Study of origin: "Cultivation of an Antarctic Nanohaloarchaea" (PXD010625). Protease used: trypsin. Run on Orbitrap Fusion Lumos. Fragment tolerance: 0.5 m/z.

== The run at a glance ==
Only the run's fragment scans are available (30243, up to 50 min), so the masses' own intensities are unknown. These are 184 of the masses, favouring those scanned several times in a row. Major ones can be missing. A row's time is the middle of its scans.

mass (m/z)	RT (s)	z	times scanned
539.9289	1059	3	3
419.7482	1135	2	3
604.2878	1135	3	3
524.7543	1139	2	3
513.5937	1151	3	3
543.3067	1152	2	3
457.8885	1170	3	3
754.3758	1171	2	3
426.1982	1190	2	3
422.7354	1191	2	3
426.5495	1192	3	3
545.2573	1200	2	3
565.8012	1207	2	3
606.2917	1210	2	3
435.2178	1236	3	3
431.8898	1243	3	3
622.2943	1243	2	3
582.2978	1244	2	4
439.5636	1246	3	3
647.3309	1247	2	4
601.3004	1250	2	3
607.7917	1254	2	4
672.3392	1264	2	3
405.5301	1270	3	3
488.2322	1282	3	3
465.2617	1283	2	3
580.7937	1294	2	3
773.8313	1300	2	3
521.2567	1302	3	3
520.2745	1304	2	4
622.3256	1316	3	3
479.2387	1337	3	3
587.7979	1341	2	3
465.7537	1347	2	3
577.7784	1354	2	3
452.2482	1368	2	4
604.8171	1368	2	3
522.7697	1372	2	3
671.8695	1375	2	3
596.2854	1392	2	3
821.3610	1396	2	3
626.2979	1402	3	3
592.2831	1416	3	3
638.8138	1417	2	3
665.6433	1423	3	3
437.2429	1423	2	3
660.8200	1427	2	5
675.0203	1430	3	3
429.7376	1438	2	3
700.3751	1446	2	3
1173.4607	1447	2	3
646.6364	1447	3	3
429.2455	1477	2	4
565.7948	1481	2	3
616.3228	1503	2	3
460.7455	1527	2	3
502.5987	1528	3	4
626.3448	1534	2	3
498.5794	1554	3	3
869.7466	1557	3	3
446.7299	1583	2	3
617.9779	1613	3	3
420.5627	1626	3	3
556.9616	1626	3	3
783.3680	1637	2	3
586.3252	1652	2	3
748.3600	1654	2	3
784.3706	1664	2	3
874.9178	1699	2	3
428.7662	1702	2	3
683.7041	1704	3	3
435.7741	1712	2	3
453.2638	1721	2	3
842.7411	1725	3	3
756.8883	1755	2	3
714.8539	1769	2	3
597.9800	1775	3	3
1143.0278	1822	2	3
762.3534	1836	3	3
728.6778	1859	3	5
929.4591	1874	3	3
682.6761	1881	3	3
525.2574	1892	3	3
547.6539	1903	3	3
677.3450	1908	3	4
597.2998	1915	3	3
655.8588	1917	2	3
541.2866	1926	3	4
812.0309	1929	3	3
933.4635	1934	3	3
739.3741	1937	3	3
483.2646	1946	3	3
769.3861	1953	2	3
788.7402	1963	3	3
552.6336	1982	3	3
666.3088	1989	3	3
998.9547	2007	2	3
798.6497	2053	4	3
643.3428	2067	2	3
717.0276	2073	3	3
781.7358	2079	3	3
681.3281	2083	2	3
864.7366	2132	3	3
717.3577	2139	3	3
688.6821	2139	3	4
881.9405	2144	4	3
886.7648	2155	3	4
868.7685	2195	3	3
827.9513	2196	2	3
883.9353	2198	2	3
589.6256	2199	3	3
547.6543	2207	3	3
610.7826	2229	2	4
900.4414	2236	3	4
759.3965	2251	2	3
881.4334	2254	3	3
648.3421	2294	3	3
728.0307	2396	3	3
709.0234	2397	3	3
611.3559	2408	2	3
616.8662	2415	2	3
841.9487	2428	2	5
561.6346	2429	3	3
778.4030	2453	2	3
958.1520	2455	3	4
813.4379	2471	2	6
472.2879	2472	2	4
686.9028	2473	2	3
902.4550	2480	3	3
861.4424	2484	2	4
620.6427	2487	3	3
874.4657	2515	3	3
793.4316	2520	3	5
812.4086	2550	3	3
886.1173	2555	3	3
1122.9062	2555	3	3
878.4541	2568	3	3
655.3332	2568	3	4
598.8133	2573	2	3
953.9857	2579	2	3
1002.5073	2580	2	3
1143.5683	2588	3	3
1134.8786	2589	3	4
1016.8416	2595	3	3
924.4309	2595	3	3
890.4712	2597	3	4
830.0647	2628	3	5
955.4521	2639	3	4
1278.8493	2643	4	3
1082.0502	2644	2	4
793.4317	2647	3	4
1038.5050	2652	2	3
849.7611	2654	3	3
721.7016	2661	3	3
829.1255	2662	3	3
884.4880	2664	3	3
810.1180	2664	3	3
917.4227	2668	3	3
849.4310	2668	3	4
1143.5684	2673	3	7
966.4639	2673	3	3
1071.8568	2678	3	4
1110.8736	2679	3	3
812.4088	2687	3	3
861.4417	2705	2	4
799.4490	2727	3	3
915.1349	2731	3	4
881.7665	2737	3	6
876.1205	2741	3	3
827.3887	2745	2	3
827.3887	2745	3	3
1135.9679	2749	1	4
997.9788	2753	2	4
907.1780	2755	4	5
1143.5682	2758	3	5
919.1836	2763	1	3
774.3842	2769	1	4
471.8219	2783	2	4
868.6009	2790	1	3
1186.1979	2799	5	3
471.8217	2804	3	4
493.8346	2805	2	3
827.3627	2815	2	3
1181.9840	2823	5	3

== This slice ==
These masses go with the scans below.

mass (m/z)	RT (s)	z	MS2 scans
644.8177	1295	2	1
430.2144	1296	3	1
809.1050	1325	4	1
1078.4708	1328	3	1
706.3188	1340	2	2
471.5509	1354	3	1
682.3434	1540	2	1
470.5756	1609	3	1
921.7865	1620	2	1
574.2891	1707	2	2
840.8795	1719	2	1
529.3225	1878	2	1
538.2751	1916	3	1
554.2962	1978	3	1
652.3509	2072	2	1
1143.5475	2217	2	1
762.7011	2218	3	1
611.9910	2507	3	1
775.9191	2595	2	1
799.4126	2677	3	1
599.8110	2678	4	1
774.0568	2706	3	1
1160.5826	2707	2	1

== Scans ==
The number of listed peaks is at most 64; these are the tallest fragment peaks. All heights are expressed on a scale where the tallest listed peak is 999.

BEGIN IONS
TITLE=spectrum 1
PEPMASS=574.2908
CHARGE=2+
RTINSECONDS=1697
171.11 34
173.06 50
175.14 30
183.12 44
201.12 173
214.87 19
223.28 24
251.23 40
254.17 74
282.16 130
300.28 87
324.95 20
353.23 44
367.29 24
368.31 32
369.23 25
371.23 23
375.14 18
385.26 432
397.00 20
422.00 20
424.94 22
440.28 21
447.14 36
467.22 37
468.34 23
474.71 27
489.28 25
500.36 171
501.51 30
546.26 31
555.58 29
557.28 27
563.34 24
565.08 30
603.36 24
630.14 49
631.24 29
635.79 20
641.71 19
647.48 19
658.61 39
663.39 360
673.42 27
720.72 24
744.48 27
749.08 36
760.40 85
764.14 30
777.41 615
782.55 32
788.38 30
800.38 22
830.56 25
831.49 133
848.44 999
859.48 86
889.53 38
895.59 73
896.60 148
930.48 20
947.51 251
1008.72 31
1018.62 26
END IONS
Peak annotations:
- y1+, 175.14
- y3+, 385.26
- y4+, 500.36
- y5+, 663.39
- y6+, 777.41
- y7+, 848.44
- y8+, 947.51
- y9+, 1018.62
- b2+, 201.12
- b3+, 300.28
- b4+, 371.23
- y3-H2O+, 367.29
- y3-NH3+, 368.31
- y6-NH3+, 760.40
- y7-NH3+, 831.49
- y8-NH3+, 930.48
- b2-H2O+, 183.12
- b3-H2O+, 282.16
- b4-H2O+, 353.23
- b5-H2O+, 467.22
- a2+, 173.06
- y4+ M+1, 501.51
Sequences that fit:
1) EAVANYDPIR - confident, 99%

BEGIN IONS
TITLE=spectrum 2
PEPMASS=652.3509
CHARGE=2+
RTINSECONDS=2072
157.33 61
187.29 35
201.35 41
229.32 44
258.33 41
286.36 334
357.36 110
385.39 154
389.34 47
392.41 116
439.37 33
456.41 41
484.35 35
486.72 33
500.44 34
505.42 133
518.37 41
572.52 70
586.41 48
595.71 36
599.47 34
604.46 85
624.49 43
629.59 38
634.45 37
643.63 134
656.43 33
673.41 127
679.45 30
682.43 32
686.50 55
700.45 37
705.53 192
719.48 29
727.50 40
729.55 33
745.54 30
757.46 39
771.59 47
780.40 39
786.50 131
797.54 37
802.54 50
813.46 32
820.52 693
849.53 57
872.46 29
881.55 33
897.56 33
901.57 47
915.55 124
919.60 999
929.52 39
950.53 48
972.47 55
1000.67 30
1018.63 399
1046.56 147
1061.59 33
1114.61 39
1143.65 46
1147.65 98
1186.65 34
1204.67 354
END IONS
Peak annotations:
- y4+, 392.41
- y5+, 505.42
- y6+, 604.46
- y7+, 705.53
- y8+, 820.52
- y9+, 919.60
- y10+, 1018.63
- y11+, 1147.65
- y12+, 1204.67
- b2+, 157.33
- b3+, 286.36
- b4+, 385.39
- b5+, 484.35
- b6+, 599.47
- b7+, 700.45
- y6-H2O+, 586.41
- y8-H2O+, 802.54
- y9-H2O+, 901.57
- y10-H2O+, 1000.67
- y12-H2O+, 1186.65
- b7-H2O+, 682.43
- a3+, 258.33
- a4+, 357.36
- a5+, 456.41
- precursor-H2O++, 643.63
Sequences that fit:
1) VGEVVDTVLGGMK - confident, 99%

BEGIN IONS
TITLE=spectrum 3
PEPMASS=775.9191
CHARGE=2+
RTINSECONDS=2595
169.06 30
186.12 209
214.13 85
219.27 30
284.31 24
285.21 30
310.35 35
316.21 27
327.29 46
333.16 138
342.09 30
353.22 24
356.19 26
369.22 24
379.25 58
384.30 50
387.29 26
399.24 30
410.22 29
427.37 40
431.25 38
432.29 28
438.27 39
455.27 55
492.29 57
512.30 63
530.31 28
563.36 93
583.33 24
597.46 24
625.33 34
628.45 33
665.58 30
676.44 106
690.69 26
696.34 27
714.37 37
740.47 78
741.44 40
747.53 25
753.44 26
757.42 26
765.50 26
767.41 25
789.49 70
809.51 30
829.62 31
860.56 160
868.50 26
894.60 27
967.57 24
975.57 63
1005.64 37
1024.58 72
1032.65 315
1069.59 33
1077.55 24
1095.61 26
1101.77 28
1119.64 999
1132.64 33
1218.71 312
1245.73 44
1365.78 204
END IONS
Peak annotations:
- y3+, 379.25
- y4+, 492.29
- y5+, 563.36
- y6+, 676.44
- y7+, 789.49
- y8+, 860.56
- y9+, 975.57
- y10+, 1032.65
- y11+, 1119.64
- y12+, 1218.71
- y13+, 1365.78
- y14++, 747.53
- b2+, 186.12
- b3+, 333.16
- b4+, 432.29
- y2-H2O+, 214.13
- b2-NH3+, 169.06
- b3-NH3+, 316.21
Sequences that fit:
1) GQFVSGDALLALFGR - confident, 99%

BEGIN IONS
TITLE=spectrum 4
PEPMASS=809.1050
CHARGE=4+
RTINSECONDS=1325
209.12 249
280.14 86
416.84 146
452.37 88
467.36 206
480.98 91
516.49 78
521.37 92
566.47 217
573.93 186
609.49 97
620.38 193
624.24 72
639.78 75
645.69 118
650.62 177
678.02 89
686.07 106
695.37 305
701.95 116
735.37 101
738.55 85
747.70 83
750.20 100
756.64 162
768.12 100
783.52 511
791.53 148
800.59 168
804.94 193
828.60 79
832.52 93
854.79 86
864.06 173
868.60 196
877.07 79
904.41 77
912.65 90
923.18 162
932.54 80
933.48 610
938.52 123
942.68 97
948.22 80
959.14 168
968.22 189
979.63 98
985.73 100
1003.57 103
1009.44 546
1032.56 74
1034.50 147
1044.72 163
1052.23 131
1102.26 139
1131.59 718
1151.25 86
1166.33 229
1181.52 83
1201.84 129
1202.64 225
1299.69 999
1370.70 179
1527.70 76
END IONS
Peak annotations:
- y5+, 521.37
- y6+, 620.38
- y7+, 735.37
- y9+, 933.48
- y9++, 467.36
- y10+, 1034.50
- y11+, 1131.59
- y11++, 566.47
- y12+, 1202.64
- y13+, 1299.69
- y13++, 650.62
- y14+, 1370.70
- y14++, 686.07
- y15++, 750.20
- y19++, 923.18
- y22++, 1044.72
- y23++, 1102.26
- y25++, 1166.33
- y26++, 1201.84
- y29+++, 904.41
- y31+++, 942.68
- y32+++, 985.73
- b2+, 209.12
- b3+, 280.14
- b8+, 695.37
- b9+, 832.52
- b9++, 416.84
- b10++, 452.37
- b11++, 480.98
- b12++, 516.49
- b13++, 573.93
- b14++, 609.49
- b20++, 868.60
- b21++, 932.54
- b22++, 968.22
- b22+++, 645.69
- b23+++, 678.02
- b24++, 1052.23
- b24+++, 701.95
- b26++, 1151.25
- b22-H2O++, 959.14
- y21++ or y33+++, 1009.44
- precursor-H2O++++, 804.94
Sequences that fit:
1) AHAEGGGDHAGADAGDSGSDKAPAPTPTDVGSSDR - confident, 99%

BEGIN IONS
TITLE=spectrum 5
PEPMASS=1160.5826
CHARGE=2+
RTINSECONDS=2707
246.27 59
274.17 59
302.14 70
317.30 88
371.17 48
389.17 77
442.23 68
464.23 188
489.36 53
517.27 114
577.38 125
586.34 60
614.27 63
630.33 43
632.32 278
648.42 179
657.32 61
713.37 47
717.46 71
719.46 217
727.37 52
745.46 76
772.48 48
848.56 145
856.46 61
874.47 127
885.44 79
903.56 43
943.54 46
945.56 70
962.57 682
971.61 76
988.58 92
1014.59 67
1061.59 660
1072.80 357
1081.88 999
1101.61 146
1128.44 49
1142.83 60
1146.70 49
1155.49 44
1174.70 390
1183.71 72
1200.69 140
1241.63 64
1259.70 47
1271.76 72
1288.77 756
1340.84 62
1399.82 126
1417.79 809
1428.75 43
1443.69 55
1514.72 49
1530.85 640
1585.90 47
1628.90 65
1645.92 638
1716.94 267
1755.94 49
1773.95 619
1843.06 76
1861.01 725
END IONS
Peak annotations:
- y2+, 246.27
- y3+, 317.30
- y4+, 464.23
- y5+, 577.38
- y6+, 648.42
- y7+, 719.46
- y8+, 848.56
- y9+, 962.57
- y10+, 1061.59
- y11+, 1174.70
- y12+, 1288.77
- y13+, 1417.79
- y14+, 1530.85
- y15+, 1645.92
- y16+, 1716.94
- y17+, 1773.95
- y18+, 1861.01
- y21++, 1081.88
- b10+, 903.56
- b12+, 1146.70
- b13+, 1259.70
- y6-H2O+, 630.33
- y9-NH3+, 945.56
- y12-NH3+, 1271.76
- y13-H2O+, 1399.82
- y15-NH3+, 1628.90
- y17-H2O+, 1755.94
- y18-H2O+, 1843.06
- y21-H2O++, 1072.80
- b5-H2O+, 442.23
- b7-H2O+, 586.34
- b8-H2O+, 657.32
- b9-H2O+, 772.48
- b10-H2O+, 885.44
- b11-H2O+, 1014.59
- b12-H2O+, 1128.44
- b13-H2O+, 1241.63
Sequences that fit:
1) GTPGFSGADLENLVNEAALFAAR - confident, 99%

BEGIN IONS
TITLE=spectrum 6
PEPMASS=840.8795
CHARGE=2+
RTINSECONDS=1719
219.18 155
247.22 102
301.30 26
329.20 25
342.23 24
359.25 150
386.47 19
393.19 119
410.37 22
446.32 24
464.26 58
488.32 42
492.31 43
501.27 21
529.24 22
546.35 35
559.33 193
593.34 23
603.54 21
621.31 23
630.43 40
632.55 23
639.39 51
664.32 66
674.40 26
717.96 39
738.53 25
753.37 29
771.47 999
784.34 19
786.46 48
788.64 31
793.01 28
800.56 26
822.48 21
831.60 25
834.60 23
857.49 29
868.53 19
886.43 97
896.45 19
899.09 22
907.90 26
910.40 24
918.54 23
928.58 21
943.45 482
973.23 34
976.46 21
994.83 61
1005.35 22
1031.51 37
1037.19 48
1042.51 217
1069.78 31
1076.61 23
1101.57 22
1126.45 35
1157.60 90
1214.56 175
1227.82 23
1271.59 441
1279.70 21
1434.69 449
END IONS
Peak annotations:
- y3+, 359.25
- y4+, 488.32
- y5+, 559.33
- y6+, 674.40
- y7+, 771.47
- y8+, 886.43
- y9+, 943.45
- y10+, 1042.51
- y11+, 1157.60
- y12+, 1214.56
- y13+, 1271.59
- y14+, 1434.69
- y14++, 717.96
- b2+, 247.22
- b3+, 410.37
- b6+, 639.39
- b7+, 738.53
- b9+, 910.40
- y3-NH3+, 342.23
- y7-H2O+, 753.37
- y8-H2O+, 868.53
- b3-NH3+, 393.19
- b6-H2O+, 621.31
- a2+, 219.18
Sequences that fit:
1) FVYGGDVGDPDAEPSR - confident, 99%

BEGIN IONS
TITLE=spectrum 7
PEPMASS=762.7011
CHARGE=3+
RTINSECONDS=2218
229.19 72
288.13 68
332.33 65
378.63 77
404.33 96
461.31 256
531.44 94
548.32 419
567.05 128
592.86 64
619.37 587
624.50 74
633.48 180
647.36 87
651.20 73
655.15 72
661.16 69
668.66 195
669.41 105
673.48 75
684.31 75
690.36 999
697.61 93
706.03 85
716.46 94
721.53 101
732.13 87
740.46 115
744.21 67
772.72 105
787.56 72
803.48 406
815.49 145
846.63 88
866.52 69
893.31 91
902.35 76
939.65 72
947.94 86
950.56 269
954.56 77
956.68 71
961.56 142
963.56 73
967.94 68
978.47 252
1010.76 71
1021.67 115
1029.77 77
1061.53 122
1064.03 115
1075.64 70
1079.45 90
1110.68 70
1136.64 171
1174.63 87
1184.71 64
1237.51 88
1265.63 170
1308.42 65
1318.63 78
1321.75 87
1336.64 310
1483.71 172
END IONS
Peak annotations:
- y4+, 404.33
- y5+, 461.31
- y6+, 548.32
- y7+, 619.37
- y8+, 690.36
- y9+, 803.48
- y10+, 950.56
- y11+, 1021.67
- y12+, 1136.64
- y14++, 655.15
- y21++, 1029.77
- b7+, 716.46
- b8+, 815.49
- b9+, 978.47
- b10+, 1079.45
- b12+, 1265.63
- b12++, 633.48
- b13+, 1336.64
- b13++, 668.66
- b14+, 1483.71
- y8-NH3+, 673.48
- b10-H2O+, 1061.53
- b11-H2O++, 567.05
- b12-H2O++, 624.50
- b13-H2O+, 1318.63
Sequences that fit:
1) VELSDGDVYTADAFIAASGASAR - confident, 99%

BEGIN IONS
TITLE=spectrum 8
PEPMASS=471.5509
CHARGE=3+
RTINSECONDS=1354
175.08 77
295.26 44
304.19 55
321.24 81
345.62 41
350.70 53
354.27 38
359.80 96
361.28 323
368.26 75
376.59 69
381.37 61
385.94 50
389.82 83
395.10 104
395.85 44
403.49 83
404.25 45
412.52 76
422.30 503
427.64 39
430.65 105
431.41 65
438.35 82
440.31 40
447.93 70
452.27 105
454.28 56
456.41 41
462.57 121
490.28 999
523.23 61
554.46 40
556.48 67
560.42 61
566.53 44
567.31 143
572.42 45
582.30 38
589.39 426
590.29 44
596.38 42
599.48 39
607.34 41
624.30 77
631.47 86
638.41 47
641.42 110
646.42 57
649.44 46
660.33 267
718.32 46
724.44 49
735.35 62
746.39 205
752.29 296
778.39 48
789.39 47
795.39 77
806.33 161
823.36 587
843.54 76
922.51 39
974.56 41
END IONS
Peak annotations:
- y1+, 175.08
- y2+, 304.19
- y3+, 361.28
- y4+, 490.28
- y5+, 589.39
- y6+, 660.33
- y7++, 395.10
- y9+, 974.56
- y10++, 556.48
- y11++, 649.44
- b3+, 438.35
- b4+, 567.31
- b5+, 624.30
- b6+, 752.29
- b7+, 823.36
- b8+, 922.51
- b6-NH3+, 735.35
- b7-NH3+, 806.33
- b7-H2O++, 403.49
- y5+ M+1, 590.29
Sequences that fit:
1) NWHEGQAVEGER with an M+1 precursor - confident, 99%

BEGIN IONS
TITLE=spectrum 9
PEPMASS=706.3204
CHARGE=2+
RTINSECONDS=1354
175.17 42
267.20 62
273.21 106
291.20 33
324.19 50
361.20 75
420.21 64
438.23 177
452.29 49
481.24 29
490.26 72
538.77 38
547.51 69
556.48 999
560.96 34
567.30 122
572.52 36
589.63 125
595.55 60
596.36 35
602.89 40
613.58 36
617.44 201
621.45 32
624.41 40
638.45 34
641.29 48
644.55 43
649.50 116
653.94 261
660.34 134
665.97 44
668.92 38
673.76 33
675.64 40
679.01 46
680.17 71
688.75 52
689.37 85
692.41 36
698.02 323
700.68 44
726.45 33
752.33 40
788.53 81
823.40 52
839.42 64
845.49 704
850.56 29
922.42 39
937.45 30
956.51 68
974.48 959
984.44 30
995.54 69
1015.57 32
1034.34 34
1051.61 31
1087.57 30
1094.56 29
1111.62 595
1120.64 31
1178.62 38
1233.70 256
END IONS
Peak annotations:
- y1+, 175.17
- y3+, 361.20
- y4+, 490.26
- y6+, 660.34
- y7+, 788.53
- y8+, 845.49
- y9+, 974.48
- y10+, 1111.62
- y10++, 556.48
- y11++, 649.50
- b3+, 438.23
- b4+, 567.30
- b5+, 624.41
- b6+, 752.33
- b7+, 823.40
- b8+, 922.42
- b9+, 1051.61
- y9-H2O+, 956.51
- y10-NH3+, 1094.56
- b3-H2O+, 420.21
- a2+, 273.21
Sequences that fit:
1) NWHEGQAVEGER - confident, 99%

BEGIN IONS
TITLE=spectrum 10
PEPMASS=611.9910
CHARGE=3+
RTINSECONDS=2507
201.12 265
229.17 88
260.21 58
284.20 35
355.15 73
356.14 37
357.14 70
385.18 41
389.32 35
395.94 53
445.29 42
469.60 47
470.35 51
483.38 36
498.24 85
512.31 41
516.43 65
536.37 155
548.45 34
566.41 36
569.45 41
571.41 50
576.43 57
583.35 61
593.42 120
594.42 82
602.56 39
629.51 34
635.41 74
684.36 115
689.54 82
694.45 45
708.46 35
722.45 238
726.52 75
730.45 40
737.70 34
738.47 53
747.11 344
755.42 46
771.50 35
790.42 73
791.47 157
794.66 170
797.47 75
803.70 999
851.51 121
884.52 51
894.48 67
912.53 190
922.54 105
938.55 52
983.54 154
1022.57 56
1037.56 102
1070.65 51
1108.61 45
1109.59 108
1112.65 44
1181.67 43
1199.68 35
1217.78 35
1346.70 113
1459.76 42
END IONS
Peak annotations:
- y2+, 260.21
- y3+, 389.32
- y4+, 536.37
- y5+, 635.41
- y6+, 722.45
- y7+, 851.51
- y8+, 922.54
- y9+, 1037.56
- y10+, 1108.61
- y12++, 689.54
- y13++, 747.11
- y13+++, 498.24
- y14++, 803.70
- b2+, 229.17
- b6+, 726.52
- b7+, 797.47
- b8+, 912.53
- b9+, 983.54
- b10+, 1112.65
- b11+, 1199.68
- y14-H2O++, 794.66
- b6-H2O+, 708.46
- b8-H2O+, 894.48
- b9-H2O++, 483.38
- b11-H2O+, 1181.67
- a2+, 201.12
Sequences that fit:
1) DLLDRIADAESVFELK - confident, 99%

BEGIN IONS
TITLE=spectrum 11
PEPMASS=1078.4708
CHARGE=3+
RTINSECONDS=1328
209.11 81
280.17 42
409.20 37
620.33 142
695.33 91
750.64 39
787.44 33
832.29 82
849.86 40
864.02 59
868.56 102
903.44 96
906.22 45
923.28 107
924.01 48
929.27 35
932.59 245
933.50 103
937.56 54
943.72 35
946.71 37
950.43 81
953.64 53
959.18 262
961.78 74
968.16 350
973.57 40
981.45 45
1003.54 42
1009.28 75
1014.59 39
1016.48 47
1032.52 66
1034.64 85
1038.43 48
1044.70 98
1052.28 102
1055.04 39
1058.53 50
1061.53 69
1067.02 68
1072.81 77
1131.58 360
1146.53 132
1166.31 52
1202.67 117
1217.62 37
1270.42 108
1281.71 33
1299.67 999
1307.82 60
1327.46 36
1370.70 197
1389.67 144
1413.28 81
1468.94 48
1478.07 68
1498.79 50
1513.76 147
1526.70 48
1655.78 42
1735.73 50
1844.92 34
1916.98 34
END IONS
Same neutral mass as scan 4, at another charge and at about the same time. Recurring here: scan 4's y10+, y11+, y12+, y13+, y14+, y19++, y22++ and y25++.
Peak annotations:
- y6+, 620.33
- y9+, 933.50
- y10+, 1034.64
- y11+, 1131.58
- y12+, 1202.67
- y13+, 1299.67
- y14+, 1370.70
- y15+, 1498.79
- y19+, 1844.92
- y19++, 923.28
- y22++, 1044.70
- y25++, 1166.31
- y27++, 1270.42
- y31++, 1413.28
- b2+, 209.11
- b3+, 280.17
- b4+, 409.20
- b8+, 695.33
- b9+, 832.29
- b10+, 903.44
- b13+, 1146.53
- b14+, 1217.62
- b16+, 1389.67
- b20+, 1735.73
- b20++, 868.56
- b21++, 932.59
- b22++, 968.16
- b24++, 1052.28
- b29++, 1307.82
- y13-H2O+, 1281.71
- b22-H2O++, 959.18
Sequences that fit:
1) AHAEGGGDHAGADAGDSGSDKAPAPTPTDVGSSDR - confident, 99%

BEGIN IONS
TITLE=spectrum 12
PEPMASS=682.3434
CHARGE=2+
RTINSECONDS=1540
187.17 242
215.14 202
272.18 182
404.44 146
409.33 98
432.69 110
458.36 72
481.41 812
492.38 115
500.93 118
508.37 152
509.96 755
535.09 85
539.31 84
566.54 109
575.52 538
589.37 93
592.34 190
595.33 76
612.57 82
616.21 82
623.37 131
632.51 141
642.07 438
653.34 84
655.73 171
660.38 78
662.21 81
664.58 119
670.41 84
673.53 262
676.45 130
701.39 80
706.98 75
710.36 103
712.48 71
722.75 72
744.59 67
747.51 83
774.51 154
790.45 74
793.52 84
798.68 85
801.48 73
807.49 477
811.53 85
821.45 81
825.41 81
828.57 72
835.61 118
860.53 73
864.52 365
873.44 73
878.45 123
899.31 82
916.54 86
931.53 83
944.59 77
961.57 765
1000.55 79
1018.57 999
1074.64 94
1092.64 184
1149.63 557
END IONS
Peak annotations:
- y2+, 272.18
- y3+, 409.33
- y4+, 508.37
- y5+, 623.37
- y6+, 710.36
- y7+, 807.49
- y7++, 404.44
- y8+, 864.52
- y9+, 961.57
- y9++, 481.41
- y10+, 1018.57
- y10++, 509.96
- y11+, 1149.63
- y11++, 575.52
- b2+, 215.14
- b11+, 1092.64
- b12++, 595.33
- y7-NH3+, 790.45
- y9-NH3+, 944.59
- y10-H2O+, 1000.55
- b6-H2O+, 539.31
- b11-H2O+, 1074.64
- a2+, 187.17
- a9+, 828.57
- precursor-H2O++, 673.53
Sequences that fit:
1) TLMGPGPSDVHPR - confident, 99%

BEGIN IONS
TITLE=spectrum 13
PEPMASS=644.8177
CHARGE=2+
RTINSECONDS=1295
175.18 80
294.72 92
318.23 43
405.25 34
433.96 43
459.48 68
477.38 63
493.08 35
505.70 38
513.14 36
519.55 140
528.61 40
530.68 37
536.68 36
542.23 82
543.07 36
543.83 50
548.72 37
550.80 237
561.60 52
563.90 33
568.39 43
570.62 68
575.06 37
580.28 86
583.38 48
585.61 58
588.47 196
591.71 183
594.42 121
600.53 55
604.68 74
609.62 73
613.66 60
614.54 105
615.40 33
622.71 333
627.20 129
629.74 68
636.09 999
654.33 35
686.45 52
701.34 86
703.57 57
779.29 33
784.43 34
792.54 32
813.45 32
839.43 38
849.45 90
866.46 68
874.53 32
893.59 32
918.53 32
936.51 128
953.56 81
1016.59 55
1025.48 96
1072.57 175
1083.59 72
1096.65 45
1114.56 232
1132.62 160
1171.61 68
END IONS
Peak annotations:
- y1+, 175.18
- y3+, 459.48
- y4+, 588.47
- y5+, 703.57
- y6+, 866.46
- y6++, 433.96
- y7+, 953.56
- y7++, 477.38
- y8++, 550.80
- y9++, 594.42
- b6+, 701.34
- b9+, 1114.56
- y5-NH3+, 686.45
- y6-NH3+, 849.45
- y7-NH3+, 936.51
- y8-NH3+, 1083.59
- b3-H2O+, 318.23
- b4-H2O+, 405.25
- b5-H2O+, 568.39
- b9-H2O+, 1096.65
- precursor-H2O++, 636.09
Sequences that fit:
1) TSFSYDEKRR - confident, 99%

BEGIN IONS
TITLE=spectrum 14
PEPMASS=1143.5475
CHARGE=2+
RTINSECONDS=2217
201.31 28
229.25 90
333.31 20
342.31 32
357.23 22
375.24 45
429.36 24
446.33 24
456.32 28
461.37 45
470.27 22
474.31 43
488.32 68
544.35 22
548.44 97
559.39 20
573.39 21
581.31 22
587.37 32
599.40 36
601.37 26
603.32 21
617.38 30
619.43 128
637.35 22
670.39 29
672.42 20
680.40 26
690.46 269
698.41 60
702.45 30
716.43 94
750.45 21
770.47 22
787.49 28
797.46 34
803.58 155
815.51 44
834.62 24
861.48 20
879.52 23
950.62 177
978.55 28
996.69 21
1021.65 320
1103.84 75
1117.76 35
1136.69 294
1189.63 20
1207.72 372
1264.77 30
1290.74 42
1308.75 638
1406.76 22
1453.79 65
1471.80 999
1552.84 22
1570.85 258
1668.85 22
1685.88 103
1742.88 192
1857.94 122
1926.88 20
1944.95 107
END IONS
Same neutral mass as scan 7, in a different charge state and at about the same time. Shared peaks include that scan's y5+, y6+, y7+, y8+, y9+, y10+, y11+ and y12+.
Peak annotations:
- y3+, 333.31
- y5+, 461.37
- y6+, 548.44
- y7+, 619.43
- y8+, 690.46
- y9+, 803.58
- y10+, 950.62
- y11+, 1021.65
- y12+, 1136.69
- y13+, 1207.72
- y14+, 1308.75
- y15+, 1471.80
- y16+, 1570.85
- y17+, 1685.88
- y18+, 1742.88
- y19+, 1857.94
- y20+, 1944.95
- b2+, 229.25
- b3+, 342.31
- b4+, 429.36
- b5+, 544.35
- b7+, 716.43
- b8+, 815.51
- b9+, 978.55
- y8-H2O+, 672.42
- y13-H2O+, 1189.63
- y14-H2O+, 1290.74
- y15-H2O+, 1453.79
- y16-H2O+, 1552.84
- y17-NH3+, 1668.85
- y20-H2O+, 1926.88
- b7-H2O+, 698.41
- b8-H2O+, 797.46
- a2+, 201.31
- a6+, 573.39
- a8+, 787.49
Sequences that fit:
1) VELSDGDVYTADAFIAASGASAR - confident, 99%

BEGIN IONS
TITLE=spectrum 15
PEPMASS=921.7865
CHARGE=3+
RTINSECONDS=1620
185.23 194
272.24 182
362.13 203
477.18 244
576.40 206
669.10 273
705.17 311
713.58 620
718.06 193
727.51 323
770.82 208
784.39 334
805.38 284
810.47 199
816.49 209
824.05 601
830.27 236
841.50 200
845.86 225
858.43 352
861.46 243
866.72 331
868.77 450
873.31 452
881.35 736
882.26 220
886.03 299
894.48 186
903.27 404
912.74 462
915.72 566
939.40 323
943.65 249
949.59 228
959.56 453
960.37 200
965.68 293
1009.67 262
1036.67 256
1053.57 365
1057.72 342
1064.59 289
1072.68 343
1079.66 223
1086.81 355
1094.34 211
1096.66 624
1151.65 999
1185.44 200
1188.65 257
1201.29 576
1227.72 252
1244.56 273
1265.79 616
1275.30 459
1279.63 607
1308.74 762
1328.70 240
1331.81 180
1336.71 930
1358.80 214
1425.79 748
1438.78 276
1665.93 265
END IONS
Peak annotations:
- y4+, 477.18
- y6+, 727.51
- y7+, 858.43
- y8+, 959.56
- y9+, 1096.66
- y10+, 1227.72
- y11+, 1328.70
- y12+, 1425.79
- y12++, 713.58
- y23++, 1275.30
- y24++, 1331.81
- b8+, 866.72
- b9+, 965.68
- b10+, 1036.67
- b11+, 1151.65
- b12+, 1265.79
- b13+, 1336.71
- b13++, 669.10
- b16+, 1665.93
- b20++, 1086.81
- b23++, 1244.56
- y7-NH3+, 841.50
- y9-NH3+, 1079.66
- b18-H2O++, 943.65
- a2+, 185.23
- b11++ or y15+++, 576.40
- y8+ M+1, 960.37
Sequences that fit:
1) VIAEARPEVADNAPTMHTMHIDSQK with an M+2 precursor - confident, 99%

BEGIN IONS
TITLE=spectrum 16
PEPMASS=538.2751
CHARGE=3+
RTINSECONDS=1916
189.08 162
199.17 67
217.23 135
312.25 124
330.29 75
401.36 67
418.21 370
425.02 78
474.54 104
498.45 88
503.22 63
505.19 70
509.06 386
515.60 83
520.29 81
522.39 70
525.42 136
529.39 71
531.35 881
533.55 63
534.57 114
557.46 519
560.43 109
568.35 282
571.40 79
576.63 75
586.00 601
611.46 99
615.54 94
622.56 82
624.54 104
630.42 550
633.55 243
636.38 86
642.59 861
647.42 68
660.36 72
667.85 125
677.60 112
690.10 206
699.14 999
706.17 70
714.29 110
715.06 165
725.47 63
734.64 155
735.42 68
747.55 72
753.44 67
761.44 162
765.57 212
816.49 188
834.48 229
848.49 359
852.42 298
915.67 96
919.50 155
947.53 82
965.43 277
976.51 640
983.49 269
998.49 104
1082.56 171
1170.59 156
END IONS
Peak annotations:
- y3+, 418.21
- y4+, 531.35
- y5+, 630.42
- y6+, 761.44
- y7+, 848.49
- y7++, 425.02
- y8+, 919.50
- y9+, 976.51
- y10++, 557.46
- y11+, 1170.59
- y11++, 586.00
- y12++, 642.59
- y13++, 699.14
- b2+, 217.23
- b3+, 330.29
- b9+, 852.42
- b10+, 983.49
- b11+, 1082.56
- y12-H2O++, 633.55
- y13-H2O++, 690.10
- b2-H2O+, 199.17
- b3-H2O+, 312.25
- b9-H2O+, 834.48
- b10-H2O+, 965.43
- a2+, 189.08
Sequences that fit:
1) DTIIGHGASMVLNER - confident, 99%

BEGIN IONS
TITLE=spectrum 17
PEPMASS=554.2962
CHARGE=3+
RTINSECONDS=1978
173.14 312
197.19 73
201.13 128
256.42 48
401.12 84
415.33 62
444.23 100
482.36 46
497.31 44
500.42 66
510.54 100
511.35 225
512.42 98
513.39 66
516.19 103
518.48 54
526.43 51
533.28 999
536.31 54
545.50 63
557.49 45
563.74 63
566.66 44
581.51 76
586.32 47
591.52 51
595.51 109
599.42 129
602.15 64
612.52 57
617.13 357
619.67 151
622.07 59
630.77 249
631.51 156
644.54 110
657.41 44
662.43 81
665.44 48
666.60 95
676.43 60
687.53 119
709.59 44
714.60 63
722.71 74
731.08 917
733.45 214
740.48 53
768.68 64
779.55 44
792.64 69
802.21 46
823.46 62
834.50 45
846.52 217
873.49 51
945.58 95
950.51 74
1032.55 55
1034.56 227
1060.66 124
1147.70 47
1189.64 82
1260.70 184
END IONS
Peak annotations:
- y4+, 533.28
- y5+, 662.43
- y6+, 733.45
- y7+, 846.52
- y8+, 945.58
- y9+, 1060.66
- y10+, 1189.64
- y10++, 595.51
- y11+, 1260.70
- y11++, 630.77
- y12++, 687.53
- y13++, 731.08
- b2+, 201.13
- b10++, 500.42
- y10-H2O++, 586.32
- a2+, 173.14
- a5+, 444.23
Sequences that fit:
1) TVSIAEDVLAETKRE - confident, 99%

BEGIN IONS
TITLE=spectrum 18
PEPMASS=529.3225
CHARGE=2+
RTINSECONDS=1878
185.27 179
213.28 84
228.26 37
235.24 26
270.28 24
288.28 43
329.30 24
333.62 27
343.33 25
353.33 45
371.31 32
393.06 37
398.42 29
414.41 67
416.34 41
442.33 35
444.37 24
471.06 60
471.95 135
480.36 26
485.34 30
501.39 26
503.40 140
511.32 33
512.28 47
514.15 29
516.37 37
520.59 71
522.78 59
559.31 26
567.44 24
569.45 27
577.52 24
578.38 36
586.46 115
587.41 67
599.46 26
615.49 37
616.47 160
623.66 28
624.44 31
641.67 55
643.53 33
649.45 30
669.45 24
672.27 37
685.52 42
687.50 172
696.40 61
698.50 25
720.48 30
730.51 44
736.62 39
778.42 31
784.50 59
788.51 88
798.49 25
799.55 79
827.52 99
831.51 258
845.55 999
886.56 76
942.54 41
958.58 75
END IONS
Peak annotations:
- y4+, 416.34
- y5+, 503.40
- y6+, 616.47
- y7+, 687.50
- y8+, 788.51
- y9+, 845.55
- y10+, 958.58
- b2+, 213.28
- b3+, 270.28
- b4+, 371.31
- b5+, 442.33
- y4-H2O+, 398.42
- y5-H2O+, 485.34
- y6-NH3+, 599.46
- y7-H2O+, 669.45
- y9-H2O+, 827.52
- b4-H2O+, 353.33
- b7-H2O+, 624.44
- a2+, 185.27
- a4+, 343.33
- a8+, 685.52
Sequences that fit:
1) VIGTALSAIGR - confident, 99%

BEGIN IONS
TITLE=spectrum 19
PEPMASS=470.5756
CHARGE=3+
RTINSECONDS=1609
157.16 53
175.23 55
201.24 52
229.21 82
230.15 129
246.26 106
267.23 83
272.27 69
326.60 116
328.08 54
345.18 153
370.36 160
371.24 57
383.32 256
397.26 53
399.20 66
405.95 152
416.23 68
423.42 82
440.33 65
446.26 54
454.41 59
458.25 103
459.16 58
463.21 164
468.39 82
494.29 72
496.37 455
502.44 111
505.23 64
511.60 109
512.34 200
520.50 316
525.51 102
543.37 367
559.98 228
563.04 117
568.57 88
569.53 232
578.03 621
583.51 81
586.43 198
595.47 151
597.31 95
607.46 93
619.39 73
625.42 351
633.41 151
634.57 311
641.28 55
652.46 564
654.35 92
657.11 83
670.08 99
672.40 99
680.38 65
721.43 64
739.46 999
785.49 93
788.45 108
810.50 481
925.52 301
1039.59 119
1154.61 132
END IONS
Peak annotations:
- y1+, 175.23
- y2+, 246.26
- y3+, 383.32
- y4+, 496.37
- y5+, 595.47
- y6+, 652.46
- y7+, 739.46
- y7++, 370.36
- y8+, 810.50
- y8++, 405.95
- y9+, 925.52
- y9++, 463.21
- y10+, 1039.59
- y10++, 520.50
- y11+, 1154.61
- y11++, 578.03
- y12++, 634.57
- y12+++, 423.42
- y13++, 670.08
- y1-H2O+, 157.16
- y2-NH3+, 229.21
- y7-H2O+, 721.43
- y9-H2O++, 454.41
- y12-H2O++, 625.42
- b7-NH3+, 654.35
- b9-H2O++, 399.20
- b11-H2O++, 505.23
Sequences that fit:
1) AALDNDASGVLHAR - confident, 99%

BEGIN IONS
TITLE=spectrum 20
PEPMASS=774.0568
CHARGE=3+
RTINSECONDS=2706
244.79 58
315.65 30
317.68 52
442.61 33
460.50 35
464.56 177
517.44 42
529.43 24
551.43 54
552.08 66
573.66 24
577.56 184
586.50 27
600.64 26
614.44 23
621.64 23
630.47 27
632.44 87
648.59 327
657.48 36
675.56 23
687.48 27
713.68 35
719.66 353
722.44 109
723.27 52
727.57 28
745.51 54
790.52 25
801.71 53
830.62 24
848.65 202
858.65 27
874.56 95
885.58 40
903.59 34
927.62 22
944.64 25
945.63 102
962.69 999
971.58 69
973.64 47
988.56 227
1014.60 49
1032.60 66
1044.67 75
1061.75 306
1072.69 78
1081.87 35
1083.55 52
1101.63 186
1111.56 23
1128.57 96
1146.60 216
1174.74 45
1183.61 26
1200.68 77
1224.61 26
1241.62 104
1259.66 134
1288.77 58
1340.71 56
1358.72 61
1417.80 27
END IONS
Same neutral mass as scan 5, in a different charge state and at about the same time. Shared peaks include that scan's y7+, y8+, y9+, y10+, y11+, y12+, y13+ and y21++.
Peak annotations:
- y4+, 464.56
- y5+, 577.56
- y6+, 648.59
- y7+, 719.66
- y8+, 848.65
- y9+, 962.69
- y10+, 1061.75
- y11+, 1174.74
- y12+, 1288.77
- y13+, 1417.80
- y21++, 1081.87
- b5+, 460.50
- b8+, 675.56
- b9+, 790.52
- b10+, 903.59
- b11+, 1032.60
- b12+, 1146.60
- b13+, 1259.66
- b14+, 1358.72
- b16++, 801.71
- y8-H2O+, 830.62
- y9-H2O+, 944.64
- y9-NH3+, 945.63
- y10-NH3+, 1044.67
- b6-H2O+, 529.43
- b7-H2O+, 586.50
- b8-H2O+, 657.48
- b10-H2O+, 885.58
- b11-H2O+, 1014.60
- b12-H2O+, 1128.57
- b13-H2O+, 1241.62
Sequences that fit:
1) GTPGFSGADLENLVNEAALFAAR - confident, 99%

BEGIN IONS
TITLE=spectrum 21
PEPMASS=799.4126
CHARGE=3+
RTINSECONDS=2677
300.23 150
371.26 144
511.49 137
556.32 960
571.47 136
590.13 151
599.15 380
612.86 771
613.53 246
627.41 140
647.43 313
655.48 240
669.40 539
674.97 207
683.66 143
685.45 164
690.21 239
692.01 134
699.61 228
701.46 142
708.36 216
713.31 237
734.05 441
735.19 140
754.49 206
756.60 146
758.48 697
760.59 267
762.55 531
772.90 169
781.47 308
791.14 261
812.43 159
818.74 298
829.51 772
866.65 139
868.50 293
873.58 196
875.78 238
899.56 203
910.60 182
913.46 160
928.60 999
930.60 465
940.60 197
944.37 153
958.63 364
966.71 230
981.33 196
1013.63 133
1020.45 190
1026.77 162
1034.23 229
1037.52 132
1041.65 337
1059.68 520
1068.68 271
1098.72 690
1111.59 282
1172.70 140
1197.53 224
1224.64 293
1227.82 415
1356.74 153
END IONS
Peak annotations:
- y7+, 647.43
- y8+, 760.59
- y9+, 873.58
- y10+, 930.60
- y11+, 1059.68
- y12+, 1172.70
- y15++, 758.48
- b10+, 1111.59
- b10++, 556.32
- b11+, 1224.64
- b11++, 612.86
- b12++, 669.40
- b13++, 734.05
- b14++, 762.55
- b16++, 875.78
- y14-H2O++, 692.01
- b16-H2O++, 866.65
- a4+, 300.23
- y18++ or b18-H2O++, 966.71
Sequences that fit:
1) AANAHERMDDLIEGLLSLATAGK - probable, 90%

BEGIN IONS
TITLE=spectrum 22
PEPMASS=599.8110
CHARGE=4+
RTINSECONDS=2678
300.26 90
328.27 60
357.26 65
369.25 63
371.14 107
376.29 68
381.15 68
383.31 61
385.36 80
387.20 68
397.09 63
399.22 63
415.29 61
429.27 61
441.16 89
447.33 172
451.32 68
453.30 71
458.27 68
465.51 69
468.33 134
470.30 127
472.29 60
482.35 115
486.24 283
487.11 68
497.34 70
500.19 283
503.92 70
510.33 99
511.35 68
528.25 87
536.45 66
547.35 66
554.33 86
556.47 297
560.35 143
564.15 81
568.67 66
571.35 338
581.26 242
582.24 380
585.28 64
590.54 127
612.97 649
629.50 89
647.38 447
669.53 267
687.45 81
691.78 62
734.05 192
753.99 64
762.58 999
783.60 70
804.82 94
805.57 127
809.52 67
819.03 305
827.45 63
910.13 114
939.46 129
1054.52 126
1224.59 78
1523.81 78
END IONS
Same neutral mass as scan 21, in a different charge state and at about the same time. The peaks in common include that scan's b10++, b11+, b11++, b12++, b13++, b14++ and y7+.
Peak annotations:
- y4+, 376.29
- y5+, 447.33
- y6+, 560.35
- y7+, 647.38
- b4+, 328.27
- b10++, 556.47
- b11+, 1224.59
- b11++, 612.97
- b12++, 669.53
- b13++, 734.05
- b14+, 1523.81
- b14++, 762.58
- b15++, 819.03
- y5-H2O+, 429.27
- y7-H2O+, 629.50
- b17-H2O++, 910.13
- a4+, 300.26
Sequences that fit:
1) AANAHERMDDLIEGLLSLATAGK - confident, 99%

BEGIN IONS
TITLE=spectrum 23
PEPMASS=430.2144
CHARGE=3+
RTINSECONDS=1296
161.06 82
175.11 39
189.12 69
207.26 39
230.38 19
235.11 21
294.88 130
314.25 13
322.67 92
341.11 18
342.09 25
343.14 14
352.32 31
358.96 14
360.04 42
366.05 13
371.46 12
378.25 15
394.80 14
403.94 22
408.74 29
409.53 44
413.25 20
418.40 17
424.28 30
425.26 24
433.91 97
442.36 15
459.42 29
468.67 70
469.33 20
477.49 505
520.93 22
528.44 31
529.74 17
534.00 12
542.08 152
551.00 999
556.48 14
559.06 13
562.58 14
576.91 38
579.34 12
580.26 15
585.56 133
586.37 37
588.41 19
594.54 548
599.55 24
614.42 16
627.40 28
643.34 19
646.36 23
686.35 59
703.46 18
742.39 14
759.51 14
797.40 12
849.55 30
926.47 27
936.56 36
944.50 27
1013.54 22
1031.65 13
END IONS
The same neutral mass as scan 13, in a different charge state and at about the same time. Shared peaks include scan 13's y1+, y3+, y6++, y7++, y8++ and y9++.
Peak annotations:
- y1+, 175.11
- y3+, 459.42
- y4++, 294.88
- y5++, 352.32
- y6++, 433.91
- y7++, 477.49
- y8++, 551.00
- y9++, 594.54
- b2+, 189.12
- y8-H2O++, 542.08
- y9-H2O++, 585.56
- a2+, 161.06
Sequences that fit:
1) TSFSYDEKRR - confident, 99%

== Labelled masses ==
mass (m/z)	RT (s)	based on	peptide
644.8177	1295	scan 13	TSFSYDEKRR
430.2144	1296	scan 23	TSFSYDEKRR
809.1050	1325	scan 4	AHAEGGGDHAGADAGDSGSDKAPAPTPTDVGSSDR
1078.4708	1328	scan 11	AHAEGGGDHAGADAGDSGSDKAPAPTPTDVGSSDR
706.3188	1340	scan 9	NWHEGQAVEGER
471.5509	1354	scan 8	NWHEGQAVEGER with an M+1 precursor
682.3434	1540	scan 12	TLMGPGPSDVHPR
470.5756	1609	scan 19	AALDNDASGVLHAR
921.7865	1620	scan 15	VIAEARPEVADNAPTMHTMHIDSQK with an M+2 precursor
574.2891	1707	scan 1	EAVANYDPIR
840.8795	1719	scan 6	FVYGGDVGDPDAEPSR
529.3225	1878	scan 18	VIGTALSAIGR
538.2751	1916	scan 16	DTIIGHGASMVLNER
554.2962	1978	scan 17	TVSIAEDVLAETKRE
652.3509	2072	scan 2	VGEVVDTVLGGMK
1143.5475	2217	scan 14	VELSDGDVYTADAFIAASGASAR
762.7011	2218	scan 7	VELSDGDVYTADAFIAASGASAR
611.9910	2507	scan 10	DLLDRIADAESVFELK
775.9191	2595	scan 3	GQFVSGDALLALFGR
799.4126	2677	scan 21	AANAHERMDDLIEGLLSLATAGK
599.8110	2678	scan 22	AANAHERMDDLIEGLLSLATAGK
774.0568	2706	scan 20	GTPGFSGADLENLVNEAALFAAR
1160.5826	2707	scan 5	GTPGFSGADLENLVNEAALFAAR